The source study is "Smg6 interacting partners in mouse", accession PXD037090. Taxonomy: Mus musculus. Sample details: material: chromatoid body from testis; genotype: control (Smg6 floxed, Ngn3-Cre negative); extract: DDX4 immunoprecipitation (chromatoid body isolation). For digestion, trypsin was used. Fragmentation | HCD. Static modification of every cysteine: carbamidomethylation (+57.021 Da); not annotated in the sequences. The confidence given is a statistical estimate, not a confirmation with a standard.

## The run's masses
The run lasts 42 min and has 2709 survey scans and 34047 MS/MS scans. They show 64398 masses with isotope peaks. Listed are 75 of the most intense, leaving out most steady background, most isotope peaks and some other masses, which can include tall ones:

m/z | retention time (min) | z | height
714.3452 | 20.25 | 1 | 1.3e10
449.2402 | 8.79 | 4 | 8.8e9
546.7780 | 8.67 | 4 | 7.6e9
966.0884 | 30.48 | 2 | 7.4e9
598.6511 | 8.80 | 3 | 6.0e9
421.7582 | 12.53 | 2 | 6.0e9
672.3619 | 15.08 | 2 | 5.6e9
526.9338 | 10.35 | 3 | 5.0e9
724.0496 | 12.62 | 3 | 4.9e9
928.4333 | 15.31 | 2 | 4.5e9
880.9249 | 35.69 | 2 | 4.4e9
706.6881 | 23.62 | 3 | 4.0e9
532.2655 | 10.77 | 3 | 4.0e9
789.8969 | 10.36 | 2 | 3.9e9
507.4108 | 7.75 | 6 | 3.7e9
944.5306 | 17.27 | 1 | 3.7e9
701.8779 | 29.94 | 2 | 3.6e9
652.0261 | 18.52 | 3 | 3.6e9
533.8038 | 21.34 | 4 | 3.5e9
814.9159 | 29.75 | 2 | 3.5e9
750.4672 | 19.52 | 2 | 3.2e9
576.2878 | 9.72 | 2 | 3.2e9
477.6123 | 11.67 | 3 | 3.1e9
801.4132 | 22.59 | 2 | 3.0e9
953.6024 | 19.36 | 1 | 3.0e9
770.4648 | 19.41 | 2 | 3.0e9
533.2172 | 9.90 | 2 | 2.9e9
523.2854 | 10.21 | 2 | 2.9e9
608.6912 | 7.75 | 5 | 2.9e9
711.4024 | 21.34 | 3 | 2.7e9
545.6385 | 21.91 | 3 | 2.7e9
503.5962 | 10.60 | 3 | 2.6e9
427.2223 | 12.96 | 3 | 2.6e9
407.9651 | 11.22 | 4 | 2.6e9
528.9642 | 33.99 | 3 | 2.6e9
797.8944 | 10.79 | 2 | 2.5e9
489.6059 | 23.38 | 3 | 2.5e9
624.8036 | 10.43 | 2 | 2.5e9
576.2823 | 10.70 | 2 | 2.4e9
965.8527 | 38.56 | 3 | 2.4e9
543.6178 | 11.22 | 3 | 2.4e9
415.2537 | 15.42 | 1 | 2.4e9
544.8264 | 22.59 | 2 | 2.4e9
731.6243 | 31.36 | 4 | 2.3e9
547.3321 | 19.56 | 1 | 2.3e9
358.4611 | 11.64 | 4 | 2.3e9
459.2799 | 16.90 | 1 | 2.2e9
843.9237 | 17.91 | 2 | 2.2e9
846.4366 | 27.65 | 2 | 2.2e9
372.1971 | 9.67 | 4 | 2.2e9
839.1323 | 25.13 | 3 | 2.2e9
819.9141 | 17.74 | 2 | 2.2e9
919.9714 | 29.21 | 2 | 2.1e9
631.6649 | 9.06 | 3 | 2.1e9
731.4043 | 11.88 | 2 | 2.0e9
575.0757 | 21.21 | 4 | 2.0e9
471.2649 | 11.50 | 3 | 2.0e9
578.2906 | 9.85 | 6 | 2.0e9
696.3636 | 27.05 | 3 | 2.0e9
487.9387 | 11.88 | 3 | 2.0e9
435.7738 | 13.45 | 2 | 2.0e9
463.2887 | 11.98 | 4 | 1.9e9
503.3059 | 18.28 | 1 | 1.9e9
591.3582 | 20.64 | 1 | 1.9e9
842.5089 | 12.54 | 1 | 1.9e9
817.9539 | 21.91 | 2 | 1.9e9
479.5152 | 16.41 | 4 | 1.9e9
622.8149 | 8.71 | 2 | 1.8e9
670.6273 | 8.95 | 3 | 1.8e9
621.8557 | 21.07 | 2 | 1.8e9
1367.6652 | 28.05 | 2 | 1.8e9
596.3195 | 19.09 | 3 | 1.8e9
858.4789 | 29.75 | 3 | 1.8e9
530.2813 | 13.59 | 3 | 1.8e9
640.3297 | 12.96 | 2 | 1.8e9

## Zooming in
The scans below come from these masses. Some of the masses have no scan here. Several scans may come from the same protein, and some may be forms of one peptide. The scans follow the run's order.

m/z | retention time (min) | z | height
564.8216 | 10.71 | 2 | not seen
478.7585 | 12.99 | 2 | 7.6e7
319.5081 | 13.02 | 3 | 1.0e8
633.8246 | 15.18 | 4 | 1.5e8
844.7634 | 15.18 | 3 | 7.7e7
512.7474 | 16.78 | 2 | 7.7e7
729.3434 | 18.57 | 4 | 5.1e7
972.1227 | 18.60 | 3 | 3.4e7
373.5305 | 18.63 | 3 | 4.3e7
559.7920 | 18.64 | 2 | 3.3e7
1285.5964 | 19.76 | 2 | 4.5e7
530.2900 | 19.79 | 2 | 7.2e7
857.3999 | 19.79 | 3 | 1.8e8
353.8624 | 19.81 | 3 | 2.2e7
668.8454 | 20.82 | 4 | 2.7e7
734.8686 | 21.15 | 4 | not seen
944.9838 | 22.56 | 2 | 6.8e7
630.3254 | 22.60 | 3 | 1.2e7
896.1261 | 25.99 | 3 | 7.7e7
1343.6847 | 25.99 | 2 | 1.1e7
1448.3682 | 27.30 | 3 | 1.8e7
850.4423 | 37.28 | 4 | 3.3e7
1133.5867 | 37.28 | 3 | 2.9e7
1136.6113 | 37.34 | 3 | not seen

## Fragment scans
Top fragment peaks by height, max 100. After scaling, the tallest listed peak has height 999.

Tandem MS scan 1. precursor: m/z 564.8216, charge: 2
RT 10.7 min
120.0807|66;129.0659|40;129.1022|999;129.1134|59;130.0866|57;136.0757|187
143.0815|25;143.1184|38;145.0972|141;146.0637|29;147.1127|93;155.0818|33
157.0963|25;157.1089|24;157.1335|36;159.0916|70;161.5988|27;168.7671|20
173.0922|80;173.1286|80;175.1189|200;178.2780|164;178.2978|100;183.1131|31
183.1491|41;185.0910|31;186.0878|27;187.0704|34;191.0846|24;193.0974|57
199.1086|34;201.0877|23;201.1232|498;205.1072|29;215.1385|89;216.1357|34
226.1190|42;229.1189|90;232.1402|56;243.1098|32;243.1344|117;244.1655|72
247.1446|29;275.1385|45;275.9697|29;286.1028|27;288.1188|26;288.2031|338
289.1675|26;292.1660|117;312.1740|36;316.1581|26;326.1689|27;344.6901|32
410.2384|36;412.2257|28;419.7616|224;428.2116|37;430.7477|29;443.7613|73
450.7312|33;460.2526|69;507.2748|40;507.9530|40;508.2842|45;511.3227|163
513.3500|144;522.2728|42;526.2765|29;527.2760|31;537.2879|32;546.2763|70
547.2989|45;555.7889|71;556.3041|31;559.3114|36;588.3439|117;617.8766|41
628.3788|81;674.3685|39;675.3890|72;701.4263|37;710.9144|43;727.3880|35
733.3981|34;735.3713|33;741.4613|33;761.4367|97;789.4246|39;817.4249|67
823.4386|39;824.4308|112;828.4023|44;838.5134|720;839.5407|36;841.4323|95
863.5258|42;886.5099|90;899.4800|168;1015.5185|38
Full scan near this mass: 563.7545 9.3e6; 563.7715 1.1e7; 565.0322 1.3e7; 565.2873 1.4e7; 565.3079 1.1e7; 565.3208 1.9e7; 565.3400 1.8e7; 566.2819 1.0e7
Leading candidate: IEANLKGDIR 99%
From: Testicular spindle-associated protein SHCBP1L (Shcbp1l, Q3TTP0)
Labelled peaks: 175.1189: y1 | 288.2031: y2 | 460.2526: y4 | 588.3439: y5 | 701.4263: y6 | 886.5099: y8 | 443.7613: y8²⁺ | 508.2842: y9²⁺ | 243.1344: b2 | 428.2116: b4 | 841.4323: b8 | 157.1089: y1-H2O | 823.4386: b8-H2O | 824.4308: b8-NH3 | 412.2257: b8-H2O²⁺ | 215.1385: a2 | 556.3041: precursor-NH3²⁺ | 129.1134: imm R

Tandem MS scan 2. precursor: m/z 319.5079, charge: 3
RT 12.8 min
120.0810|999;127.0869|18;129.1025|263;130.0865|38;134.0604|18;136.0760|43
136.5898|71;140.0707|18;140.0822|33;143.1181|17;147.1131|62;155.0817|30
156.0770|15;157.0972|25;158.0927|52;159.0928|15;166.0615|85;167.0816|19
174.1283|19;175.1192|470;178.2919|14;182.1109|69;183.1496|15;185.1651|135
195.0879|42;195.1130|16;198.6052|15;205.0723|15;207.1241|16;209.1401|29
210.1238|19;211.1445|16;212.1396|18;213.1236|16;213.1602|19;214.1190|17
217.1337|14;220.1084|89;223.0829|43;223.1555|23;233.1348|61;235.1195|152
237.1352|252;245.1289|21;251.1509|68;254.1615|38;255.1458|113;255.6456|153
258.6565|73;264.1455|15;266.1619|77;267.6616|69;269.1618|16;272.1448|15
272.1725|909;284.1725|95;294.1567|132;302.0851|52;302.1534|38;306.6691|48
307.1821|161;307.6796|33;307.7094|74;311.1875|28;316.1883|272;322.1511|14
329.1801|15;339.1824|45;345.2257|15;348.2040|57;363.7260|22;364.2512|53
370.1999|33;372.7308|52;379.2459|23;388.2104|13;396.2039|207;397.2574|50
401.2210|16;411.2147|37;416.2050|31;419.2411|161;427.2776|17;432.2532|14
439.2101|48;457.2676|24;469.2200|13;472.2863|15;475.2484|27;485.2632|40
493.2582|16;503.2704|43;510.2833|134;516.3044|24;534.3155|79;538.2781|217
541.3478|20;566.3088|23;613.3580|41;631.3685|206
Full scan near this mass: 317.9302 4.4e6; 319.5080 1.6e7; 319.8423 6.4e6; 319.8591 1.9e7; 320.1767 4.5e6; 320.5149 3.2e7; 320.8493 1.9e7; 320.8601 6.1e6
Leading candidate: VHGPFFPR 99%
From: Testicular spindle-associated protein SHCBP1L (Shcbp1l, Q3TTP0)
Labelled peaks: 175.1192: y1 | 272.1725: y2 | 136.5898: y2²⁺ | 419.2411: y3 | 210.1238: y3²⁺ | 566.3088: y4 | 237.1352: b2 | 294.1567: b3 | 538.2781: b5 | 158.0927: y1-NH3 | 254.1615: y2-H2O | 255.1458: y2-NH3 | 209.1401: a2 | 266.1619: a3 | 510.2833: a5 | 127.0869: GP-CO internal | 155.0817: GP internal | 195.0879: HG internal | 217.1337: PF-CO internal | 245.1289: PF internal | 439.2101: HGPF internal | 120.0810: imm F

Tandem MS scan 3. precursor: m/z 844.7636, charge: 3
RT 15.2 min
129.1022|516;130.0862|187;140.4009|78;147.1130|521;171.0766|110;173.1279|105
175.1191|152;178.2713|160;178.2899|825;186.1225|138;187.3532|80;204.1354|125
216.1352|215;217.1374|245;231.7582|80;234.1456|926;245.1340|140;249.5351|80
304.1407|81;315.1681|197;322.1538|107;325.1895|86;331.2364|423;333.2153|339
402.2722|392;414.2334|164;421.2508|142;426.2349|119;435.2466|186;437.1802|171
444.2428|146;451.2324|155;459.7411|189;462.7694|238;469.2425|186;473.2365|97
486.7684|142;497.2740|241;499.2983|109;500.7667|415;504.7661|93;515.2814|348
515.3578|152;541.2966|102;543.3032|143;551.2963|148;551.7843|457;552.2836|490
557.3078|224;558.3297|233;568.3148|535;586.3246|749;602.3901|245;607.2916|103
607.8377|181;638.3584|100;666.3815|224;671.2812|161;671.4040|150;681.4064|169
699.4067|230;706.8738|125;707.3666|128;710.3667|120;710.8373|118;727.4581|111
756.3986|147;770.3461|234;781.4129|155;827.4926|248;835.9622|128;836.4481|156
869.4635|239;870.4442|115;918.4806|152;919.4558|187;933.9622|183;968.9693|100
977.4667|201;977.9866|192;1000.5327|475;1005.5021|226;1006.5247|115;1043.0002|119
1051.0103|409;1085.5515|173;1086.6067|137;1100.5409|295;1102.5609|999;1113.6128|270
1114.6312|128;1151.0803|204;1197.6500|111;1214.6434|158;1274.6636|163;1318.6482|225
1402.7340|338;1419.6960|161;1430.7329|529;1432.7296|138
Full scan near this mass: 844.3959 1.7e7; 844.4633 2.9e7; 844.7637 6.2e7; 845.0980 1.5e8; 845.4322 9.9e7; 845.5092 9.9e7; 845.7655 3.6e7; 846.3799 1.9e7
Leading candidate: GVGKREEIMITSEPSHDSFVVSK 99%
From: Testicular spindle-associated protein SHCBP1L (Shcbp1l, Q3TTP0)
Labelled peaks: 147.1130: y1 | 234.1456: y2 | 333.2153: y3 | 666.3815: y6 | 781.4129: y7 | 918.4806: y8 | 459.7411: y8²⁺ | 1005.5021: y9 | 1102.5609: y10 | 551.7843: y10²⁺ | 1318.6482: y12 | 1419.6960: y13 | 756.3986: b7 | 435.2466: b8²⁺ | 1000.5327: b9 | 500.7667: b9²⁺ | 1113.6128: b10 | 557.3078: b10²⁺ | 1214.6434: b11 | 607.8377: b11²⁺ | 1430.7329: b13 | 933.9622: b17²⁺ | 977.4667: b18²⁺ | 1051.0103: b19²⁺ | 1100.5409: b20²⁺ | 130.0862: y1-NH3 | 216.1352: y2-H2O | 451.2324: y8-NH3²⁺ | 607.2916: y11-H2O²⁺ | 1151.0803: y20-H2O²⁺ | 325.1895: b4-NH3 | 426.2349: b8-H2O²⁺ | 1197.6500: b11-NH3 | 706.8738: b13-H2O²⁺ | 707.3666: b13-NH3²⁺ | 968.9693: b18-NH3²⁺ | 129.1022: a2 | 186.1225: a3 | 1402.7340: a13 | 217.1374: IM-CO internal | 245.1340: IM internal | 304.1407: PSH-H2O internal | 322.1538: PSH internal | 437.1802: PSHD internal | 671.2812: PSHDSF internal | 552.2836: y10²⁺ M+1

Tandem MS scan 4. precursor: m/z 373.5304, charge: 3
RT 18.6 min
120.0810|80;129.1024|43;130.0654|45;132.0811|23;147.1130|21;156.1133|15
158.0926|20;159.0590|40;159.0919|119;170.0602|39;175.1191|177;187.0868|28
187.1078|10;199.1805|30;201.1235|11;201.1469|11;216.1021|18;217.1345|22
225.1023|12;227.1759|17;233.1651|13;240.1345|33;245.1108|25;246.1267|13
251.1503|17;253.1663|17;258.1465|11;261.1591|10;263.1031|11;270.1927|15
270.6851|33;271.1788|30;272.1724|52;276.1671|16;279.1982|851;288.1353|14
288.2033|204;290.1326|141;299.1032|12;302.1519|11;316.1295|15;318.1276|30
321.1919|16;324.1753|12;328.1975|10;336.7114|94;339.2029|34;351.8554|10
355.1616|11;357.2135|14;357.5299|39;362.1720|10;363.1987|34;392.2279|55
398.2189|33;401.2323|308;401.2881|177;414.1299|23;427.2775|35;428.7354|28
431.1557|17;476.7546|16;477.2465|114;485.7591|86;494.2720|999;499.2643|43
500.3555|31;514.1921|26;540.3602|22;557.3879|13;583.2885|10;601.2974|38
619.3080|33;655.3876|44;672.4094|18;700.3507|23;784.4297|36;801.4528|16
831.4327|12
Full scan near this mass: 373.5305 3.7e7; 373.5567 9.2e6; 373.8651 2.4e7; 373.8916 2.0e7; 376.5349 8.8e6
Leading candidate: MWEDLRLR 99%
From: Testicular spindle-associated protein SHCBP1L (Shcbp1l, Q3TTP0)
Labelled peaks: 175.1191: y1 | 288.2033: y2 | 557.3879: y4 | 279.1982: y4²⁺ | 672.4094: y5 | 336.7114: y5²⁺ | 801.4528: y6 | 401.2323: y6²⁺ | 494.2720: y7²⁺ | 318.1276: b2 | 158.0926: y1-NH3 | 270.1927: y2-H2O | 271.1788: y2-NH3 | 427.2775: y3-NH3 | 540.3602: y4-NH3 | 270.6851: y4-NH3²⁺ | 655.3876: y5-NH3 | 328.1975: y5-NH3²⁺ | 784.4297: y6-NH3 | 392.2279: y6-H2O²⁺ | 485.7591: y7-NH3²⁺ | 290.1326: a2 | 288.1353: WE-CO internal | 316.1295: WE internal | 431.1557: WED internal | 159.0919: imm W

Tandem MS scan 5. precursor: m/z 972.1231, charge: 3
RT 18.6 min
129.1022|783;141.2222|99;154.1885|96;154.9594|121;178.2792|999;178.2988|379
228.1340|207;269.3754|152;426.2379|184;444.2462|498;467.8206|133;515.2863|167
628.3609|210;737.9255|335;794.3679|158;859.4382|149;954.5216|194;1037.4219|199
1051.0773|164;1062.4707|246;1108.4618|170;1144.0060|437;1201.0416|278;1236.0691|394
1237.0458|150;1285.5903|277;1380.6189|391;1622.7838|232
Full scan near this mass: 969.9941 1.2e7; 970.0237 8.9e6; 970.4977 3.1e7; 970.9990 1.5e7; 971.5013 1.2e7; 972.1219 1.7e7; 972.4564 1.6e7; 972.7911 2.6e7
Leading candidate: SEKVALYCDQVLQGSKAEDAEEAMSR 90%
From: Testicular spindle-associated protein SHCBP1L (Shcbp1l, Q3TTP0)
Labelled peaks: 1037.4219: y9 | 1108.4618: y10 | 1380.6189: y13 | 1062.4707: y19²⁺ | 1144.0060: y20²⁺ | 1236.0691: y22²⁺ | 1285.5903: y23²⁺ | 444.2462: b4 | 515.2863: b5 | 628.3609: b6 | 426.2379: b4-H2O | 228.1340: QV internal

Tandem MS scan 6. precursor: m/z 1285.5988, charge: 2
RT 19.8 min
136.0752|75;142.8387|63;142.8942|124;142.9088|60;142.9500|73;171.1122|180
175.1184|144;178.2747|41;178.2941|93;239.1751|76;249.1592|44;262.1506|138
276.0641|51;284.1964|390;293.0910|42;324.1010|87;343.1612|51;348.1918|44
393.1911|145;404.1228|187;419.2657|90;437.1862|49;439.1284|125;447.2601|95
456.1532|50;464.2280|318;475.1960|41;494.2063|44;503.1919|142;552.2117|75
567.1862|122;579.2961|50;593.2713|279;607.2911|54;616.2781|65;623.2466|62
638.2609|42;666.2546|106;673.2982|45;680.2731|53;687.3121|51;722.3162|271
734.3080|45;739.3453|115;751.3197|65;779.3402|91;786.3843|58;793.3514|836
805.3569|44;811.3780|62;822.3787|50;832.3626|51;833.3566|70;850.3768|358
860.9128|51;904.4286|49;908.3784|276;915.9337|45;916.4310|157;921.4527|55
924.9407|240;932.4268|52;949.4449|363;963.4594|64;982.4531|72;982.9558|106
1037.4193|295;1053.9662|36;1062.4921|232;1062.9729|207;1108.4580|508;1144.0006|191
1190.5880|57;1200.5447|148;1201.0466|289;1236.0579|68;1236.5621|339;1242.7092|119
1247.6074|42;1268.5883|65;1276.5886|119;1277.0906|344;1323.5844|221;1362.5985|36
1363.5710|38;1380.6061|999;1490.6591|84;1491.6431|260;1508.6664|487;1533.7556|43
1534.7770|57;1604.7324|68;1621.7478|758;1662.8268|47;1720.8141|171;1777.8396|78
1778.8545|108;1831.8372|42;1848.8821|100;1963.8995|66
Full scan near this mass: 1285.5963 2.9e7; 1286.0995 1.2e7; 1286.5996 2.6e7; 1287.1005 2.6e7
Against scan 5, this peptide measures about 344.16 Da lighter. Shared peaks include scan 5's y9, y10, y13, y20²⁺ and y22²⁺. Shifted by that mass: scan 5's b6 to 284.1964 (b3 here).
Leading candidate: VALYCDQVLQGSKAEDAEEAMSR 99%
From: Testicular spindle-associated protein SHCBP1L (Shcbp1l, Q3TTP0)
Labelled peaks: 175.1184: y1 | 262.1506: y2 | 393.1911: y3 | 464.2280: y4 | 593.2713: y5 | 793.3514: y7 | 908.3784: y8 | 1037.4193: y9 | 1108.4580: y10 | 1236.5621: y11 | 1323.5844: y12 | 1380.6061: y13 | 1508.6664: y14 | 1621.7478: y15 | 811.3780: y15²⁺ | 1720.8141: y16 | 860.9128: y16²⁺ | 1963.8995: y18 | 982.4531: y18²⁺ | 1144.0006: y20²⁺ | 1200.5447: y21²⁺ | 1236.0579: y22²⁺ | 171.1122: b2 | 284.1964: b3 | 447.2601: b4 | 607.2911: b5 | 722.3162: b6 | 850.3768: b7 | 949.4449: b8 | 1190.5880: b10 | 1247.6074: b11 | 1662.8268: b15 | 1777.8396: b16 | 1848.8821: b17 | 924.9407: b17²⁺ | 1362.5985: y13-H2O | 1363.5710: y13-NH3 | 1490.6591: y14-H2O | 1491.6431: y14-NH3 | 1604.7324: y15-NH3 | 832.3626: b7-H2O | 833.3566: b7-NH3 | 1831.8372: b17-NH3 | 915.9337: b17-H2O²⁺ | 916.4310: b17-NH3²⁺ | 419.2657: a4 | 579.2961: a5 | 822.3787: a7 | 921.4527: a8 | 1276.5886: precursor-H2O²⁺ | 1277.0906: precursor-NH3²⁺ | 276.0641: CD internal | 324.1010: YC internal | 343.1612: DQV internal | 348.1918: ALY internal | 404.1228: CDQ internal | 437.1862: LYC internal | 439.1284: YCD internal | 503.1919: CDQV internal | 552.2117: LYCD internal | 567.1862: YCDQ internal | 136.0752: imm Y | 982.9558: y18²⁺ M+1 | 1201.0466: y21²⁺ M+1 | 1778.8545: b16 M+1

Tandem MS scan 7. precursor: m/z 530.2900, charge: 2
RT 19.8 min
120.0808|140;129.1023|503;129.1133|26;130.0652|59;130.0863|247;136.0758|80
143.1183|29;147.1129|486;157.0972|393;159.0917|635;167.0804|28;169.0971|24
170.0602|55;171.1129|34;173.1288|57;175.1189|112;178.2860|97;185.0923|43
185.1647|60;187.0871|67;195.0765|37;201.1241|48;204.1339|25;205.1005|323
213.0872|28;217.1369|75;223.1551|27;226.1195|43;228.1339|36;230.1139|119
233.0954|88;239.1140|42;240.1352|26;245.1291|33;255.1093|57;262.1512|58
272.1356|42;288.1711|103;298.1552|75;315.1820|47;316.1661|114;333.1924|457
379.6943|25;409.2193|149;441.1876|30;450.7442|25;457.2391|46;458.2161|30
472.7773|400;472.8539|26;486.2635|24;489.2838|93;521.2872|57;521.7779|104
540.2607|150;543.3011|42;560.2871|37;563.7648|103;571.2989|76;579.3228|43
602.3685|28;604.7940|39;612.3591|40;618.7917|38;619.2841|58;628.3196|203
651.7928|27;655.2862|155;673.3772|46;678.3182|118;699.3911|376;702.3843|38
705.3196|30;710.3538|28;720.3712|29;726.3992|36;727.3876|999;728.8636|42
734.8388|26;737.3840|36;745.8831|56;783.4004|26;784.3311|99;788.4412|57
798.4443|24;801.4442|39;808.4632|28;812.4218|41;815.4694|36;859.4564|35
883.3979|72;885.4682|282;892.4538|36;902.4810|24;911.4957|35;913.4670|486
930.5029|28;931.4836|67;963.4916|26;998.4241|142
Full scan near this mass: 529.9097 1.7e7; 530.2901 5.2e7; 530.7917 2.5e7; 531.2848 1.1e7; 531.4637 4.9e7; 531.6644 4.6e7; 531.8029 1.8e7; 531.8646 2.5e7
Leading candidate: DRWLGVWK 99%
From: Testicular spindle-associated protein SHCBP1L (Shcbp1l, Q3TTP0)
Labelled peaks: 147.1129: y1 | 333.1924: y2 | 489.2838: y4 | 602.3685: y5 | 788.4412: y6 | 472.7773: y7²⁺ | 272.1356: b2 | 458.2161: b3 | 571.2989: b4 | 628.3196: b5 | 727.3876: b6 | 913.4670: b7 | 457.2391: b7²⁺ | 129.1023: y1-H2O | 130.0863: y1-NH3 | 315.1820: y2-H2O | 316.1661: y2-NH3 | 255.1093: b2-NH3 | 441.1876: b3-NH3 | 710.3538: b6-NH3 | 543.3011: a4 | 699.3911: a6 | 885.4682: a7 | 521.2872: precursor-H2O²⁺ | 521.7779: precursor-NH3²⁺ | 143.1183: LG-CO internal | 157.0972: GV internal | 171.1129: LG internal | 129.1133: imm R | 159.0917: imm W

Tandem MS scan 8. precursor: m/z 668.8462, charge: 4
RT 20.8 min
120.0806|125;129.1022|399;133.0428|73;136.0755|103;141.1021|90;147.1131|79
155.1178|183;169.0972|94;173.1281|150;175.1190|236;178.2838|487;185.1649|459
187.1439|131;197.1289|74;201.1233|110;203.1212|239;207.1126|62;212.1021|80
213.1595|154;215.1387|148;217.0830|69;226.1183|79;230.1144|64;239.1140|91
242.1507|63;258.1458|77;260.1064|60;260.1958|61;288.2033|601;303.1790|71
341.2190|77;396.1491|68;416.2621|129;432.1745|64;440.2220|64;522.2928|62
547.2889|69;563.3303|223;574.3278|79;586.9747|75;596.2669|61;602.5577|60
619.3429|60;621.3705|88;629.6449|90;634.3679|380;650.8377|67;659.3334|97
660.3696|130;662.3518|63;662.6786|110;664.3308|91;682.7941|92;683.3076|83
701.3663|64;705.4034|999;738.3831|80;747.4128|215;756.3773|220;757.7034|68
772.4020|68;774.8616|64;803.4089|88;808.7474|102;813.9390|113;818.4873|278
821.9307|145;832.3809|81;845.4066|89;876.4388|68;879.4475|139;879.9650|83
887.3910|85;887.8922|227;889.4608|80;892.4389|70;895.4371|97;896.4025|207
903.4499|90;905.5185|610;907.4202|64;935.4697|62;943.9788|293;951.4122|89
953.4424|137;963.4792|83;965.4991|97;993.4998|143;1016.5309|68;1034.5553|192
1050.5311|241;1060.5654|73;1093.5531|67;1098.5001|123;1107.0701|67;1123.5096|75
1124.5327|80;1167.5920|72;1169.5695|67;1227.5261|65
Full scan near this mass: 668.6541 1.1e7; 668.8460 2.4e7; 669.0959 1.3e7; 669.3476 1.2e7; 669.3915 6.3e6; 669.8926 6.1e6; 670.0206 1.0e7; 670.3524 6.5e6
Leading candidate: VMQTLNVEMNNNRIEANLKGDIR 90%
From: Testicular spindle-associated protein SHCBP1L (Shcbp1l, Q3TTP0)
Labelled peaks: 175.1190: y1 | 288.2033: y2 | 813.9390: y14²⁺ | 879.4475: y15²⁺ | 943.9788: y16²⁺ | 629.6449: y16³⁺ | 993.4998: y17²⁺ | 662.6786: y17³⁺ | 1050.5311: y18²⁺ | 1107.0701: b19²⁺ | 738.3831: b19³⁺ | 634.3679: y11-NH3²⁺ | 935.4697: y16-NH3²⁺ | 203.1212: a2 | 664.3308: precursor-H2O⁴⁺

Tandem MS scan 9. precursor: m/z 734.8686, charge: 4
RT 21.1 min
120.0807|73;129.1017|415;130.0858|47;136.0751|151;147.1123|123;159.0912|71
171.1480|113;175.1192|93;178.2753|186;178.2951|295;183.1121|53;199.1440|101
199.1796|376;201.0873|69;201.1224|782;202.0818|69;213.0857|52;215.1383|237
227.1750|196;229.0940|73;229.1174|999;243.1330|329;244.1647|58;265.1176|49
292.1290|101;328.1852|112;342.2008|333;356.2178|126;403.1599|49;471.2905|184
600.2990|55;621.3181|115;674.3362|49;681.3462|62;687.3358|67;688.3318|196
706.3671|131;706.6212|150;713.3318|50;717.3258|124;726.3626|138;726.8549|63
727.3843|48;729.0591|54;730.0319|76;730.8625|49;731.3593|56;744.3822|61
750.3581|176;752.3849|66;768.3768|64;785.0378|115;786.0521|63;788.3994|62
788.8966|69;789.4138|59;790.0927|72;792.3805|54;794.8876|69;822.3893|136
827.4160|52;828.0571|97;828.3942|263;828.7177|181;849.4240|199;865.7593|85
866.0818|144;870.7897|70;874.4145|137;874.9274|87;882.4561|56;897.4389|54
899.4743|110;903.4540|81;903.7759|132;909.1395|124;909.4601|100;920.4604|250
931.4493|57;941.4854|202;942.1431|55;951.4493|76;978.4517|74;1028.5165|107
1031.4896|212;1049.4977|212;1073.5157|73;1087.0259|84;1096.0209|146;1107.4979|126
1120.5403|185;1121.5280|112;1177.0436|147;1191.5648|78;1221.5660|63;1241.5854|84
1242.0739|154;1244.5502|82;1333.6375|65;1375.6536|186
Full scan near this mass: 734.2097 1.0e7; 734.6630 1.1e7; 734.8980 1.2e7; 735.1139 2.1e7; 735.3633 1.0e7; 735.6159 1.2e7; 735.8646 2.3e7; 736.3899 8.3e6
Leading candidate: VELIEYQSNIKEDPSAAEAVECWKK 90%
From: Testicular spindle-associated protein SHCBP1L (Shcbp1l, Q3TTP0)
Labelled peaks: 147.1123: y1 | 621.3181: y4 | 750.3581: y5 | 849.4240: y6 | 920.4604: y7 | 1049.4977: y8 | 1120.5403: y9 | 1191.5648: y10 | 1375.6536: y12 | 688.3318: y12²⁺ | 874.4145: y15²⁺ | 1031.4896: y18²⁺ | 1177.0436: y20²⁺ | 785.0378: y20³⁺ | 1241.5854: y21²⁺ | 828.0571: y21³⁺ | 865.7593: y22³⁺ | 903.4540: y23³⁺ | 229.1174: b2 | 342.2008: b3 | 129.1017: y1-H2O | 130.0858: y1-NH3 | 1087.0259: y19-NH3²⁺ | 201.1224: a2 | 356.2178: ELI internal | 136.0751: imm Y | 159.0912: imm W | 828.3942: y21³⁺ M+1

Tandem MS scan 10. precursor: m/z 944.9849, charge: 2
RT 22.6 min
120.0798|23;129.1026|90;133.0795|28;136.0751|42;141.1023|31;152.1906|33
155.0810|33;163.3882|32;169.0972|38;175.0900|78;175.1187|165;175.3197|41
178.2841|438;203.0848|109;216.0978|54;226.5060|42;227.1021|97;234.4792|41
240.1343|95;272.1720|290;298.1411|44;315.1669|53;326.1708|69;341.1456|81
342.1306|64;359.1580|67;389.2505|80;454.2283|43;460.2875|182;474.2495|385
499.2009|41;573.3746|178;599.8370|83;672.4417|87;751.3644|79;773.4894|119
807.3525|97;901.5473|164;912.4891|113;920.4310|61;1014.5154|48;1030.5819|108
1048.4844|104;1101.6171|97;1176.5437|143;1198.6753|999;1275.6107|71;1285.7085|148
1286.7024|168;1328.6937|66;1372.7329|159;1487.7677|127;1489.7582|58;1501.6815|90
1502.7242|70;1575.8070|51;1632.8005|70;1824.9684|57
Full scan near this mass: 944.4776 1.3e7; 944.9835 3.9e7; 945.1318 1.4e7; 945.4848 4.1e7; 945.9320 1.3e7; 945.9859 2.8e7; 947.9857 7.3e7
Leading candidate: ASVGSDSSPAEQTVLATLR 99%
From: Testicular spindle-associated protein SHCBP1L (Shcbp1l, Q3TTP0)
Labelled peaks: 175.1187: y1 | 389.2505: y3 | 460.2875: y4 | 573.3746: y5 | 672.4417: y6 | 773.4894: y7 | 901.5473: y8 | 1030.5819: y9 | 1101.6171: y10 | 1198.6753: y11 | 599.8370: y11²⁺ | 1285.7085: y12 | 1372.7329: y13 | 1487.7677: y14 | 315.1669: b4 | 240.1343: b3-H2O | 141.1023: PA-CO internal | 169.0972: PA internal | 298.1411: PAE internal | 341.1456: EQT-H2O internal | 359.1580: EQT internal | 1286.7024: y12 M+1
Probably mixed in: AMADPEVQQIMSDPAMR, 2+, precursor 945.43. Ions: 203.0848: b2 | 474.2495: y4 | 807.3525: y7 | 920.4310: y8 | 1048.4844: y9 | 1176.5437: y10 | 1275.6107: y11

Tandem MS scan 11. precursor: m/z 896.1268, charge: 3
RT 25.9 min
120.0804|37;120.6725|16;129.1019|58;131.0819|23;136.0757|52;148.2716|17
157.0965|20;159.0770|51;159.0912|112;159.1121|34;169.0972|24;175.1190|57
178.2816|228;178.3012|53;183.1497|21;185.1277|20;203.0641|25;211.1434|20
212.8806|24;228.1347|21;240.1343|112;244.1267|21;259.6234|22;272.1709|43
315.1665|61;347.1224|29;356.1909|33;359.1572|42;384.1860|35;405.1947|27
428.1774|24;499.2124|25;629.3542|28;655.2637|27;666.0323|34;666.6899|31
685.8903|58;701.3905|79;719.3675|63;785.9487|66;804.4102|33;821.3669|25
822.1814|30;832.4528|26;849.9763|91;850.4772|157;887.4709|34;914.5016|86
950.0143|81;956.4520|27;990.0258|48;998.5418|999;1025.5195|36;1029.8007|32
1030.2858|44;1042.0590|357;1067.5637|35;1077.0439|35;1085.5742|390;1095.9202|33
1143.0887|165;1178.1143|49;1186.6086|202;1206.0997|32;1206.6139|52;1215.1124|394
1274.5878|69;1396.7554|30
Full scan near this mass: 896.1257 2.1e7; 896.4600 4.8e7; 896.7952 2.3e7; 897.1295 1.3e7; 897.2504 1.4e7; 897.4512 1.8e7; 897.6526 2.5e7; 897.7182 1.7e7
Against scan 10, the neutral mass is about 797.40 Da heavier. Shared peaks include scan 10's b4 and y1. Moved by the same mass, divided by the ion's charge: scan 10's y11²⁺ to 998.5418 (y19²⁺ here).
Leading candidate: ASVGSDSSPAEQTVLATLRDSVAAPTR 99%
From: Testicular spindle-associated protein SHCBP1L (Shcbp1l, Q3TTP0)
Labelled peaks: 175.1190: y1 | 701.3905: y7 | 629.3542: y12²⁺ | 685.8903: y13²⁺ | 785.9487: y15²⁺ | 849.9763: y16²⁺ | 914.5016: y17²⁺ | 950.0143: y18²⁺ | 998.5418: y19²⁺ | 1042.0590: y20²⁺ | 1085.5742: y21²⁺ | 1143.0887: y22²⁺ | 1186.6086: y23²⁺ | 1215.1124: y24²⁺ | 159.0770: b2 | 315.1665: b4 | 1206.0997: b25²⁺ | 356.1909: y3-NH3 | 990.0258: y19-NH3²⁺ | 1206.6139: y24-NH3²⁺ | 240.1343: b3-H2O | 384.1860: b5-H2O | 499.2124: b6-H2O | 131.0819: a2 | 129.1019: VG-CO internal | 157.0965: VG internal | 169.0972: PA internal | 185.1277: LA internal | 203.0641: SD internal | 244.1267: SVG internal | 359.1572: EQT internal | 850.4772: y16²⁺ M+1

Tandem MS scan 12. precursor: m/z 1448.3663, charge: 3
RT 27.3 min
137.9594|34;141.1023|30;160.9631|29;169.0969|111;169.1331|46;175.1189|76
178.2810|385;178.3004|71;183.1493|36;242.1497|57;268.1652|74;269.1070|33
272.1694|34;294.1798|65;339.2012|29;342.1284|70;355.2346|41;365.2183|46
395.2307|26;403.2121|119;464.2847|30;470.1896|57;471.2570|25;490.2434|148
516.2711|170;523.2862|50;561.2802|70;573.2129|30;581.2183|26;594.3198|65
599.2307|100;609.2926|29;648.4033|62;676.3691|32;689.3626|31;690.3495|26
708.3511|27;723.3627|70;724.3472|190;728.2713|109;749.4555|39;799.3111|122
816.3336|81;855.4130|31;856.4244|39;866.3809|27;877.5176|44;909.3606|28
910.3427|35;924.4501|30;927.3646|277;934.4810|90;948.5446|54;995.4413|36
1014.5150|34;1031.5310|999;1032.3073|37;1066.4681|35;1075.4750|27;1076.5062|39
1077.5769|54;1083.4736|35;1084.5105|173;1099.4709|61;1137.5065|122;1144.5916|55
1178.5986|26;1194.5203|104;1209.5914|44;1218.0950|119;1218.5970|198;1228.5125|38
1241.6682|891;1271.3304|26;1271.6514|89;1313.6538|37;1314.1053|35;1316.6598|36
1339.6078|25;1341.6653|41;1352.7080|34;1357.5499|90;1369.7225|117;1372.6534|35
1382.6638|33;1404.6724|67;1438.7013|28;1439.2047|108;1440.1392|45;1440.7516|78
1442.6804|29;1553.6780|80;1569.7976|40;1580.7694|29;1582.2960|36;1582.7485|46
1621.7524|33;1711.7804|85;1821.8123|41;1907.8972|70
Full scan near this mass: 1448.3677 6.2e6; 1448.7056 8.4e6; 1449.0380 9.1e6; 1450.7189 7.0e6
Leading candidate: LQLPPVTQAETCDEEPVPAVPEDQEEAQPLPPIYASPMR isolated at M+1 98%
From: Testicular spindle-associated protein SHCBP1L (Shcbp1l, Q3TTP0)
Labelled peaks: 175.1189: y1 | 403.2121: y3 | 490.2434: y4 | 561.2802: y5 | 724.3472: y6 | 934.4810: y8 | 1031.5310: y9 | 516.2711: y9²⁺ | 1241.6682: y11 | 1369.7225: y12 | 1440.7516: y13 | 1569.7976: y14 | 1084.5105: y19²⁺ | 1218.0950: y22²⁺ | 242.1497: b2 | 355.2346: b3 | 648.4033: b6 | 749.4555: b7 | 877.5176: b8 | 948.5446: b9 | 1077.5769: b10 | 1582.7485: b14 | 1711.7804: b15 | 1907.8972: b17 | 1014.5150: y9-NH3 | 1352.7080: y12-NH3 | 676.3691: y12-H2O²⁺ | 1209.5914: y22-NH3²⁺ | 141.1023: PA-CO internal | 169.0969: PA internal | 268.1652: VPA internal | 294.1798: PPV internal | 339.2012: QLP internal | 342.1284: PED internal | 365.2183: PVPA internal | 395.2307: PPVT internal | 464.2847: PVPAV internal | 470.1896: PEDQ internal | 471.2570: PPIY internal | 523.2862: PPVTQ internal | 594.3198: PPVTQA internal | 599.2307: PEDQE internal | 728.2713: PEDQEE internal | 1218.5970: y22²⁺ M+1

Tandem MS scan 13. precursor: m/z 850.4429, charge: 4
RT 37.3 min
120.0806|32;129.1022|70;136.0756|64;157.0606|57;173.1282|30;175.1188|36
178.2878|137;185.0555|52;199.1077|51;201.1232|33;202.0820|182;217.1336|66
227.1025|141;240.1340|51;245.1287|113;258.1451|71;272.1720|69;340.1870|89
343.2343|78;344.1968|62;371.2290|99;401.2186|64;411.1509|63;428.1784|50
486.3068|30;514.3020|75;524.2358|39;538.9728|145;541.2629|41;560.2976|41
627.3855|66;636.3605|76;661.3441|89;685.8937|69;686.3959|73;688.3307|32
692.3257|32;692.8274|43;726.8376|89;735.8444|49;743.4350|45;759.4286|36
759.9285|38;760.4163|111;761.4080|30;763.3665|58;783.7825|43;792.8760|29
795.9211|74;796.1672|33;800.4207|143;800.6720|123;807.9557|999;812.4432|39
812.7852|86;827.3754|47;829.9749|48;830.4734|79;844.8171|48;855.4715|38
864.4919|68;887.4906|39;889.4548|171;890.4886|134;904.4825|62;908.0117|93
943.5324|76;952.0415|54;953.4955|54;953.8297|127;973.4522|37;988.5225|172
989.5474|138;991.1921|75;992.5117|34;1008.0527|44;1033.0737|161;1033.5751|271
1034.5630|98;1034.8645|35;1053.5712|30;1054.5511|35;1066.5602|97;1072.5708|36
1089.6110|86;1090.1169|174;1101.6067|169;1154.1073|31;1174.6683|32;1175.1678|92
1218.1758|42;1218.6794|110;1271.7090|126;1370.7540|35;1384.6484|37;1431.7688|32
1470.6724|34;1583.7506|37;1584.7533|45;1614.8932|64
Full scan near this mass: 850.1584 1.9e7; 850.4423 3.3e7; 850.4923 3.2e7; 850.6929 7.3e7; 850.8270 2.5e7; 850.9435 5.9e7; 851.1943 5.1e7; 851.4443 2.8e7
Leading candidate: SNPELFFEKYEEASIPFVGILVEVTCKPR 99%
From: Testicular spindle-associated protein SHCBP1L (Shcbp1l, Q3TTP0)
Labelled peaks: 175.1188: y1 | 272.1720: y2 | 560.2976: y4 | 661.3441: y5 | 760.4163: y6 | 889.4548: y7 | 988.5225: y8 | 1101.6067: y9 | 1271.7090: y11 | 636.3605: y11²⁺ | 685.8937: y12²⁺ | 759.4286: y13²⁺ | 1614.8932: y14 | 807.9557: y14²⁺ | 538.9728: y14³⁺ | 864.4919: y15²⁺ | 908.0117: y16²⁺ | 943.5324: y17²⁺ | 1008.0527: y18²⁺ | 1072.5708: y19²⁺ | 1154.1073: y20²⁺ | 812.4432: y21³⁺ | 904.4825: y23³⁺ | 953.4955: y24³⁺ | 991.1921: y25³⁺ | 1066.5602: y27³⁺ | 202.0820: b2 | 428.1784: b4 | 541.2629: b5 | 688.3307: b6 | 1384.6484: b11 | 692.8274: b11²⁺ | 185.0555: b2-NH3 | 411.1509: b4-NH3 | 524.2358: b5-NH3 | 827.3754: b14-H2O²⁺ | 173.1282: SI-CO internal | 199.1077: PE-CO internal | 201.1232: SI internal | 217.1336: PF-CO internal | 227.1025: PE internal | 240.1340: EK-H2O internal | 245.1287: PF internal | 258.1451: EK internal | 340.1870: PEL internal | 344.1968: PFV internal | 401.2186: PFVG internal | 514.3020: PFVGI internal | 627.3855: PFVGIL internal | 763.3665: PELFFE internal | 120.0806: imm F | 136.0756: imm Y | 686.3959: y12²⁺ M+1 | 759.9285: y13²⁺ M+1 | 953.8297: y24³⁺ M+1

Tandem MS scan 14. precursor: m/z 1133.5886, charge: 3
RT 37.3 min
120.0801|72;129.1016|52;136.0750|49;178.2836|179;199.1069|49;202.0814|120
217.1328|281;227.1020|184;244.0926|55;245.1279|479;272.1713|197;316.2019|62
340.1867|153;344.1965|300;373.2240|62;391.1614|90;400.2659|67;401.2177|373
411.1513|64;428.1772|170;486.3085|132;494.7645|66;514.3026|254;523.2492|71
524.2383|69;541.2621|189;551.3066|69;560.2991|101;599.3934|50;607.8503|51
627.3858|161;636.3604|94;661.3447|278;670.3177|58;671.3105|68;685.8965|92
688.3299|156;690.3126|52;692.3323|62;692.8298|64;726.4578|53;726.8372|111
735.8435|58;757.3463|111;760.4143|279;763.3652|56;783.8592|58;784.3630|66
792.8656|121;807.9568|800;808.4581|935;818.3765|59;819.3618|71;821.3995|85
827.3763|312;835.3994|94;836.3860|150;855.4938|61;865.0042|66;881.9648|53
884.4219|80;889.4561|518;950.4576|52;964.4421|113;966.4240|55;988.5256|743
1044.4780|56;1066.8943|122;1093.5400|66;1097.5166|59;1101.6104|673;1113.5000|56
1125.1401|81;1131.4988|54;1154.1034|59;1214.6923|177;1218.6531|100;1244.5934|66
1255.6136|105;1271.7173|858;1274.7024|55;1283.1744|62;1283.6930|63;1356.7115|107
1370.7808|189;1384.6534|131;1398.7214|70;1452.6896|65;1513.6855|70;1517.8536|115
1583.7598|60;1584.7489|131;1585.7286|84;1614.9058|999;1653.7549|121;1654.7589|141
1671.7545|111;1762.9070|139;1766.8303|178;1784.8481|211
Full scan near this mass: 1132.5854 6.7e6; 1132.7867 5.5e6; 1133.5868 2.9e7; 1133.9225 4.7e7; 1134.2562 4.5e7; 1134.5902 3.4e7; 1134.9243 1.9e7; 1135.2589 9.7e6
The same neutral mass as scan 13, in a different charge state and at about the same time. Shared peaks include scan 13's y8, y9, y11, y11²⁺, y12²⁺, y14, y14²⁺ and y20²⁺.
Leading candidate: SNPELFFEKYEEASIPFVGILVEVTCKPR 90%
From: Testicular spindle-associated protein SHCBP1L (Shcbp1l, Q3TTP0)
Labelled peaks: 272.1713: y2 | 400.2659: y3 | 560.2991: y4 | 661.3447: y5 | 760.4143: y6 | 889.4561: y7 | 988.5256: y8 | 494.7645: y8²⁺ | 1101.6104: y9 | 551.3066: y9²⁺ | 1214.6923: y10 | 607.8503: y10²⁺ | 1271.7173: y11 | 636.3604: y11²⁺ | 1370.7808: y12 | 685.8965: y12²⁺ | 1517.8536: y13 | 1614.9058: y14 | 807.9568: y14²⁺ | 1154.1034: y20²⁺ | 202.0814: b2 | 428.1772: b4 | 541.2621: b5 | 688.3299: b6 | 835.3994: b7 | 964.4421: b8 | 1384.6534: b11 | 692.8298: b11²⁺ | 1513.6855: b12 | 757.3463: b12²⁺ | 792.8656: b13²⁺ | 1671.7545: b14 | 836.3860: b14²⁺ | 1784.8481: b15 | 855.4938: y15-H2O²⁺ | 411.1513: b4-NH3 | 523.2492: b5-H2O | 524.2383: b5-NH3 | 670.3177: b6-H2O | 671.3105: b6-NH3 | 818.3765: b7-NH3 | 783.8592: b13-H2O²⁺ | 1653.7549: b14-H2O | 827.3763: b14-H2O²⁺ | 1766.8303: b15-H2O | 199.1069: PE-CO internal | 217.1328: PF-CO internal | 227.1020: PE internal | 245.1279: PF internal | 340.1867: PEL internal | 344.1965: PFV internal | 401.2177: PFVG internal | 514.3026: PFVGI internal | 627.3858: PFVGIL internal | 763.3652: PELFFE internal | 120.0801: imm F | 136.0750: imm Y | 784.3630: b13-H2O²⁺ M+1 | 808.4581: y14²⁺ M+1 | 1654.7589: b14-H2O M+1

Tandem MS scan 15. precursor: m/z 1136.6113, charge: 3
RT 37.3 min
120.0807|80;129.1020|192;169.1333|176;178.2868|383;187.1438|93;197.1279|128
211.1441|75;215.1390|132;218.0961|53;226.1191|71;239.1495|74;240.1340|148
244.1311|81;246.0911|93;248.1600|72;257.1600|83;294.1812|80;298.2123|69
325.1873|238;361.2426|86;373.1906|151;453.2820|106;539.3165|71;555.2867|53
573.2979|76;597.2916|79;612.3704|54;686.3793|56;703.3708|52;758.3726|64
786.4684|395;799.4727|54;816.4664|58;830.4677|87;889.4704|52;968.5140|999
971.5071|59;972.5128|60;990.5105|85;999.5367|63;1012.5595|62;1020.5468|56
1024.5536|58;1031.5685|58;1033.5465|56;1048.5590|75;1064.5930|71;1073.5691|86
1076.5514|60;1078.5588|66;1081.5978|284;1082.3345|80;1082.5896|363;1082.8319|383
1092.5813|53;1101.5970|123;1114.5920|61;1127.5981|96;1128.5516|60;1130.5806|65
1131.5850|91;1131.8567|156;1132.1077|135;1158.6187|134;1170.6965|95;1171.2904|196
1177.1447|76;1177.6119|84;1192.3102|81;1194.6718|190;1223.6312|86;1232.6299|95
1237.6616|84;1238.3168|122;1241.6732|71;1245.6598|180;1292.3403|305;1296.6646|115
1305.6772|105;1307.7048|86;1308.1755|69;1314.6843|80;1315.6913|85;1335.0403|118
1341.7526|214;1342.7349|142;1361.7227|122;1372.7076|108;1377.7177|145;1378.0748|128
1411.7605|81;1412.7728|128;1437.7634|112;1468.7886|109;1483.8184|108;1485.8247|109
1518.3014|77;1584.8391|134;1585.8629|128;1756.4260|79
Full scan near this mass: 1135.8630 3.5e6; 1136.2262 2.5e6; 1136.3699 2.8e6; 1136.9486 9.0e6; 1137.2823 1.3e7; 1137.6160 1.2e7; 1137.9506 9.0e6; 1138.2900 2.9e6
Leading candidate: LMQLSLIQQGTVDGIVVVESGHLTLENCLLK 90%
From: Testicular spindle-associated protein SHCBP1L (Shcbp1l, Q3TTP0)
Labelled peaks: 187.1438: y3²⁺ | 889.4704: y7 | 990.5105: y8 | 1048.5590: y19²⁺ | 1177.1447: y22²⁺ | 1361.7227: y25²⁺ | 373.1906: b3 | 573.2979: b5 | 686.3793: b6 | 799.4727: b7 | 1518.3014: b28²⁺ | 129.1020: y1-H2O | 758.3726: y6-H2O | 972.5128: y8-H2O | 1223.6312: y10-NH3 | 1232.6299: y23-NH3²⁺ | 1296.6646: y24-NH3²⁺ | 555.2867: b5-H2O | 1307.7048: b25-H2O²⁺ | 1372.7076: b26-NH3²⁺

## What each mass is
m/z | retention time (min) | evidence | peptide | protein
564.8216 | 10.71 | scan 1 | IEANLKGDIR | Shcbp1l
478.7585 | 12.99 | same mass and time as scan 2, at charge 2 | VHGPFFPR | Shcbp1l
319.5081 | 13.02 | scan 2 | VHGPFFPR | Shcbp1l
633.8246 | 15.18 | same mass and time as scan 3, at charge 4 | GVGKREEIMITSEPSHDSFVVSK | Shcbp1l
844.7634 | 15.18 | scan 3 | GVGKREEIMITSEPSHDSFVVSK | Shcbp1l
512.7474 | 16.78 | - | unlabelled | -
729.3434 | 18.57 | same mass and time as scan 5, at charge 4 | SEKVALYCDQVLQGSKAEDAEEAMSR | Shcbp1l
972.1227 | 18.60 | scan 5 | SEKVALYCDQVLQGSKAEDAEEAMSR | Shcbp1l
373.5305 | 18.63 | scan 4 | MWEDLRLR | Shcbp1l
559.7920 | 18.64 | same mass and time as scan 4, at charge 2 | MWEDLRLR | Shcbp1l
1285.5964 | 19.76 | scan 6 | VALYCDQVLQGSKAEDAEEAMSR | Shcbp1l
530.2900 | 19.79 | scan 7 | DRWLGVWK | Shcbp1l
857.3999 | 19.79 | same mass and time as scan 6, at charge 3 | VALYCDQVLQGSKAEDAEEAMSR | Shcbp1l
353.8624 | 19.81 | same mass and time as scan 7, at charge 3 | DRWLGVWK | Shcbp1l
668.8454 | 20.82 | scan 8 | VMQTLNVEMNNNRIEANLKGDIR | Shcbp1l
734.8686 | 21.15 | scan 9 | VELIEYQSNIKEDPSAAEAVECWKK | Shcbp1l
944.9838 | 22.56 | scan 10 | ASVGSDSSPAEQTVLATLR | Shcbp1l
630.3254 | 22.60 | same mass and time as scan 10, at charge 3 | ASVGSDSSPAEQTVLATLR | Shcbp1l
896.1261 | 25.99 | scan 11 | ASVGSDSSPAEQTVLATLRDSVAAPTR | Shcbp1l
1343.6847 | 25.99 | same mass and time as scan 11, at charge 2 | ASVGSDSSPAEQTVLATLRDSVAAPTR | Shcbp1l
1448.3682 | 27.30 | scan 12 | LQLPPVTQAETCDEEPVPAVPEDQEEAQPLPPIYASPMR isolated at M+1 | Shcbp1l
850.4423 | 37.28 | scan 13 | SNPELFFEKYEEASIPFVGILVEVTCKPR | Shcbp1l
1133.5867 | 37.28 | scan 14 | SNPELFFEKYEEASIPFVGILVEVTCKPR | Shcbp1l
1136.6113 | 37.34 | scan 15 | LMQLSLIQQGTVDGIVVVESGHLTLENCLLK | Shcbp1l

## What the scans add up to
- Scans 1, 2, 3, 4, 5, 6, 7, 8, 9, 10, 11, 12, 13, 14 and 15: 14 peptides of Testicular spindle-associated protein SHCBP1L (Shcbp1l, Q3TTP0). These scans cover residues 12-38, 63-101, 106-131, 141-177, 301-325, 338-353, 432-454, 460-490 and 613-635 of its 639 residues.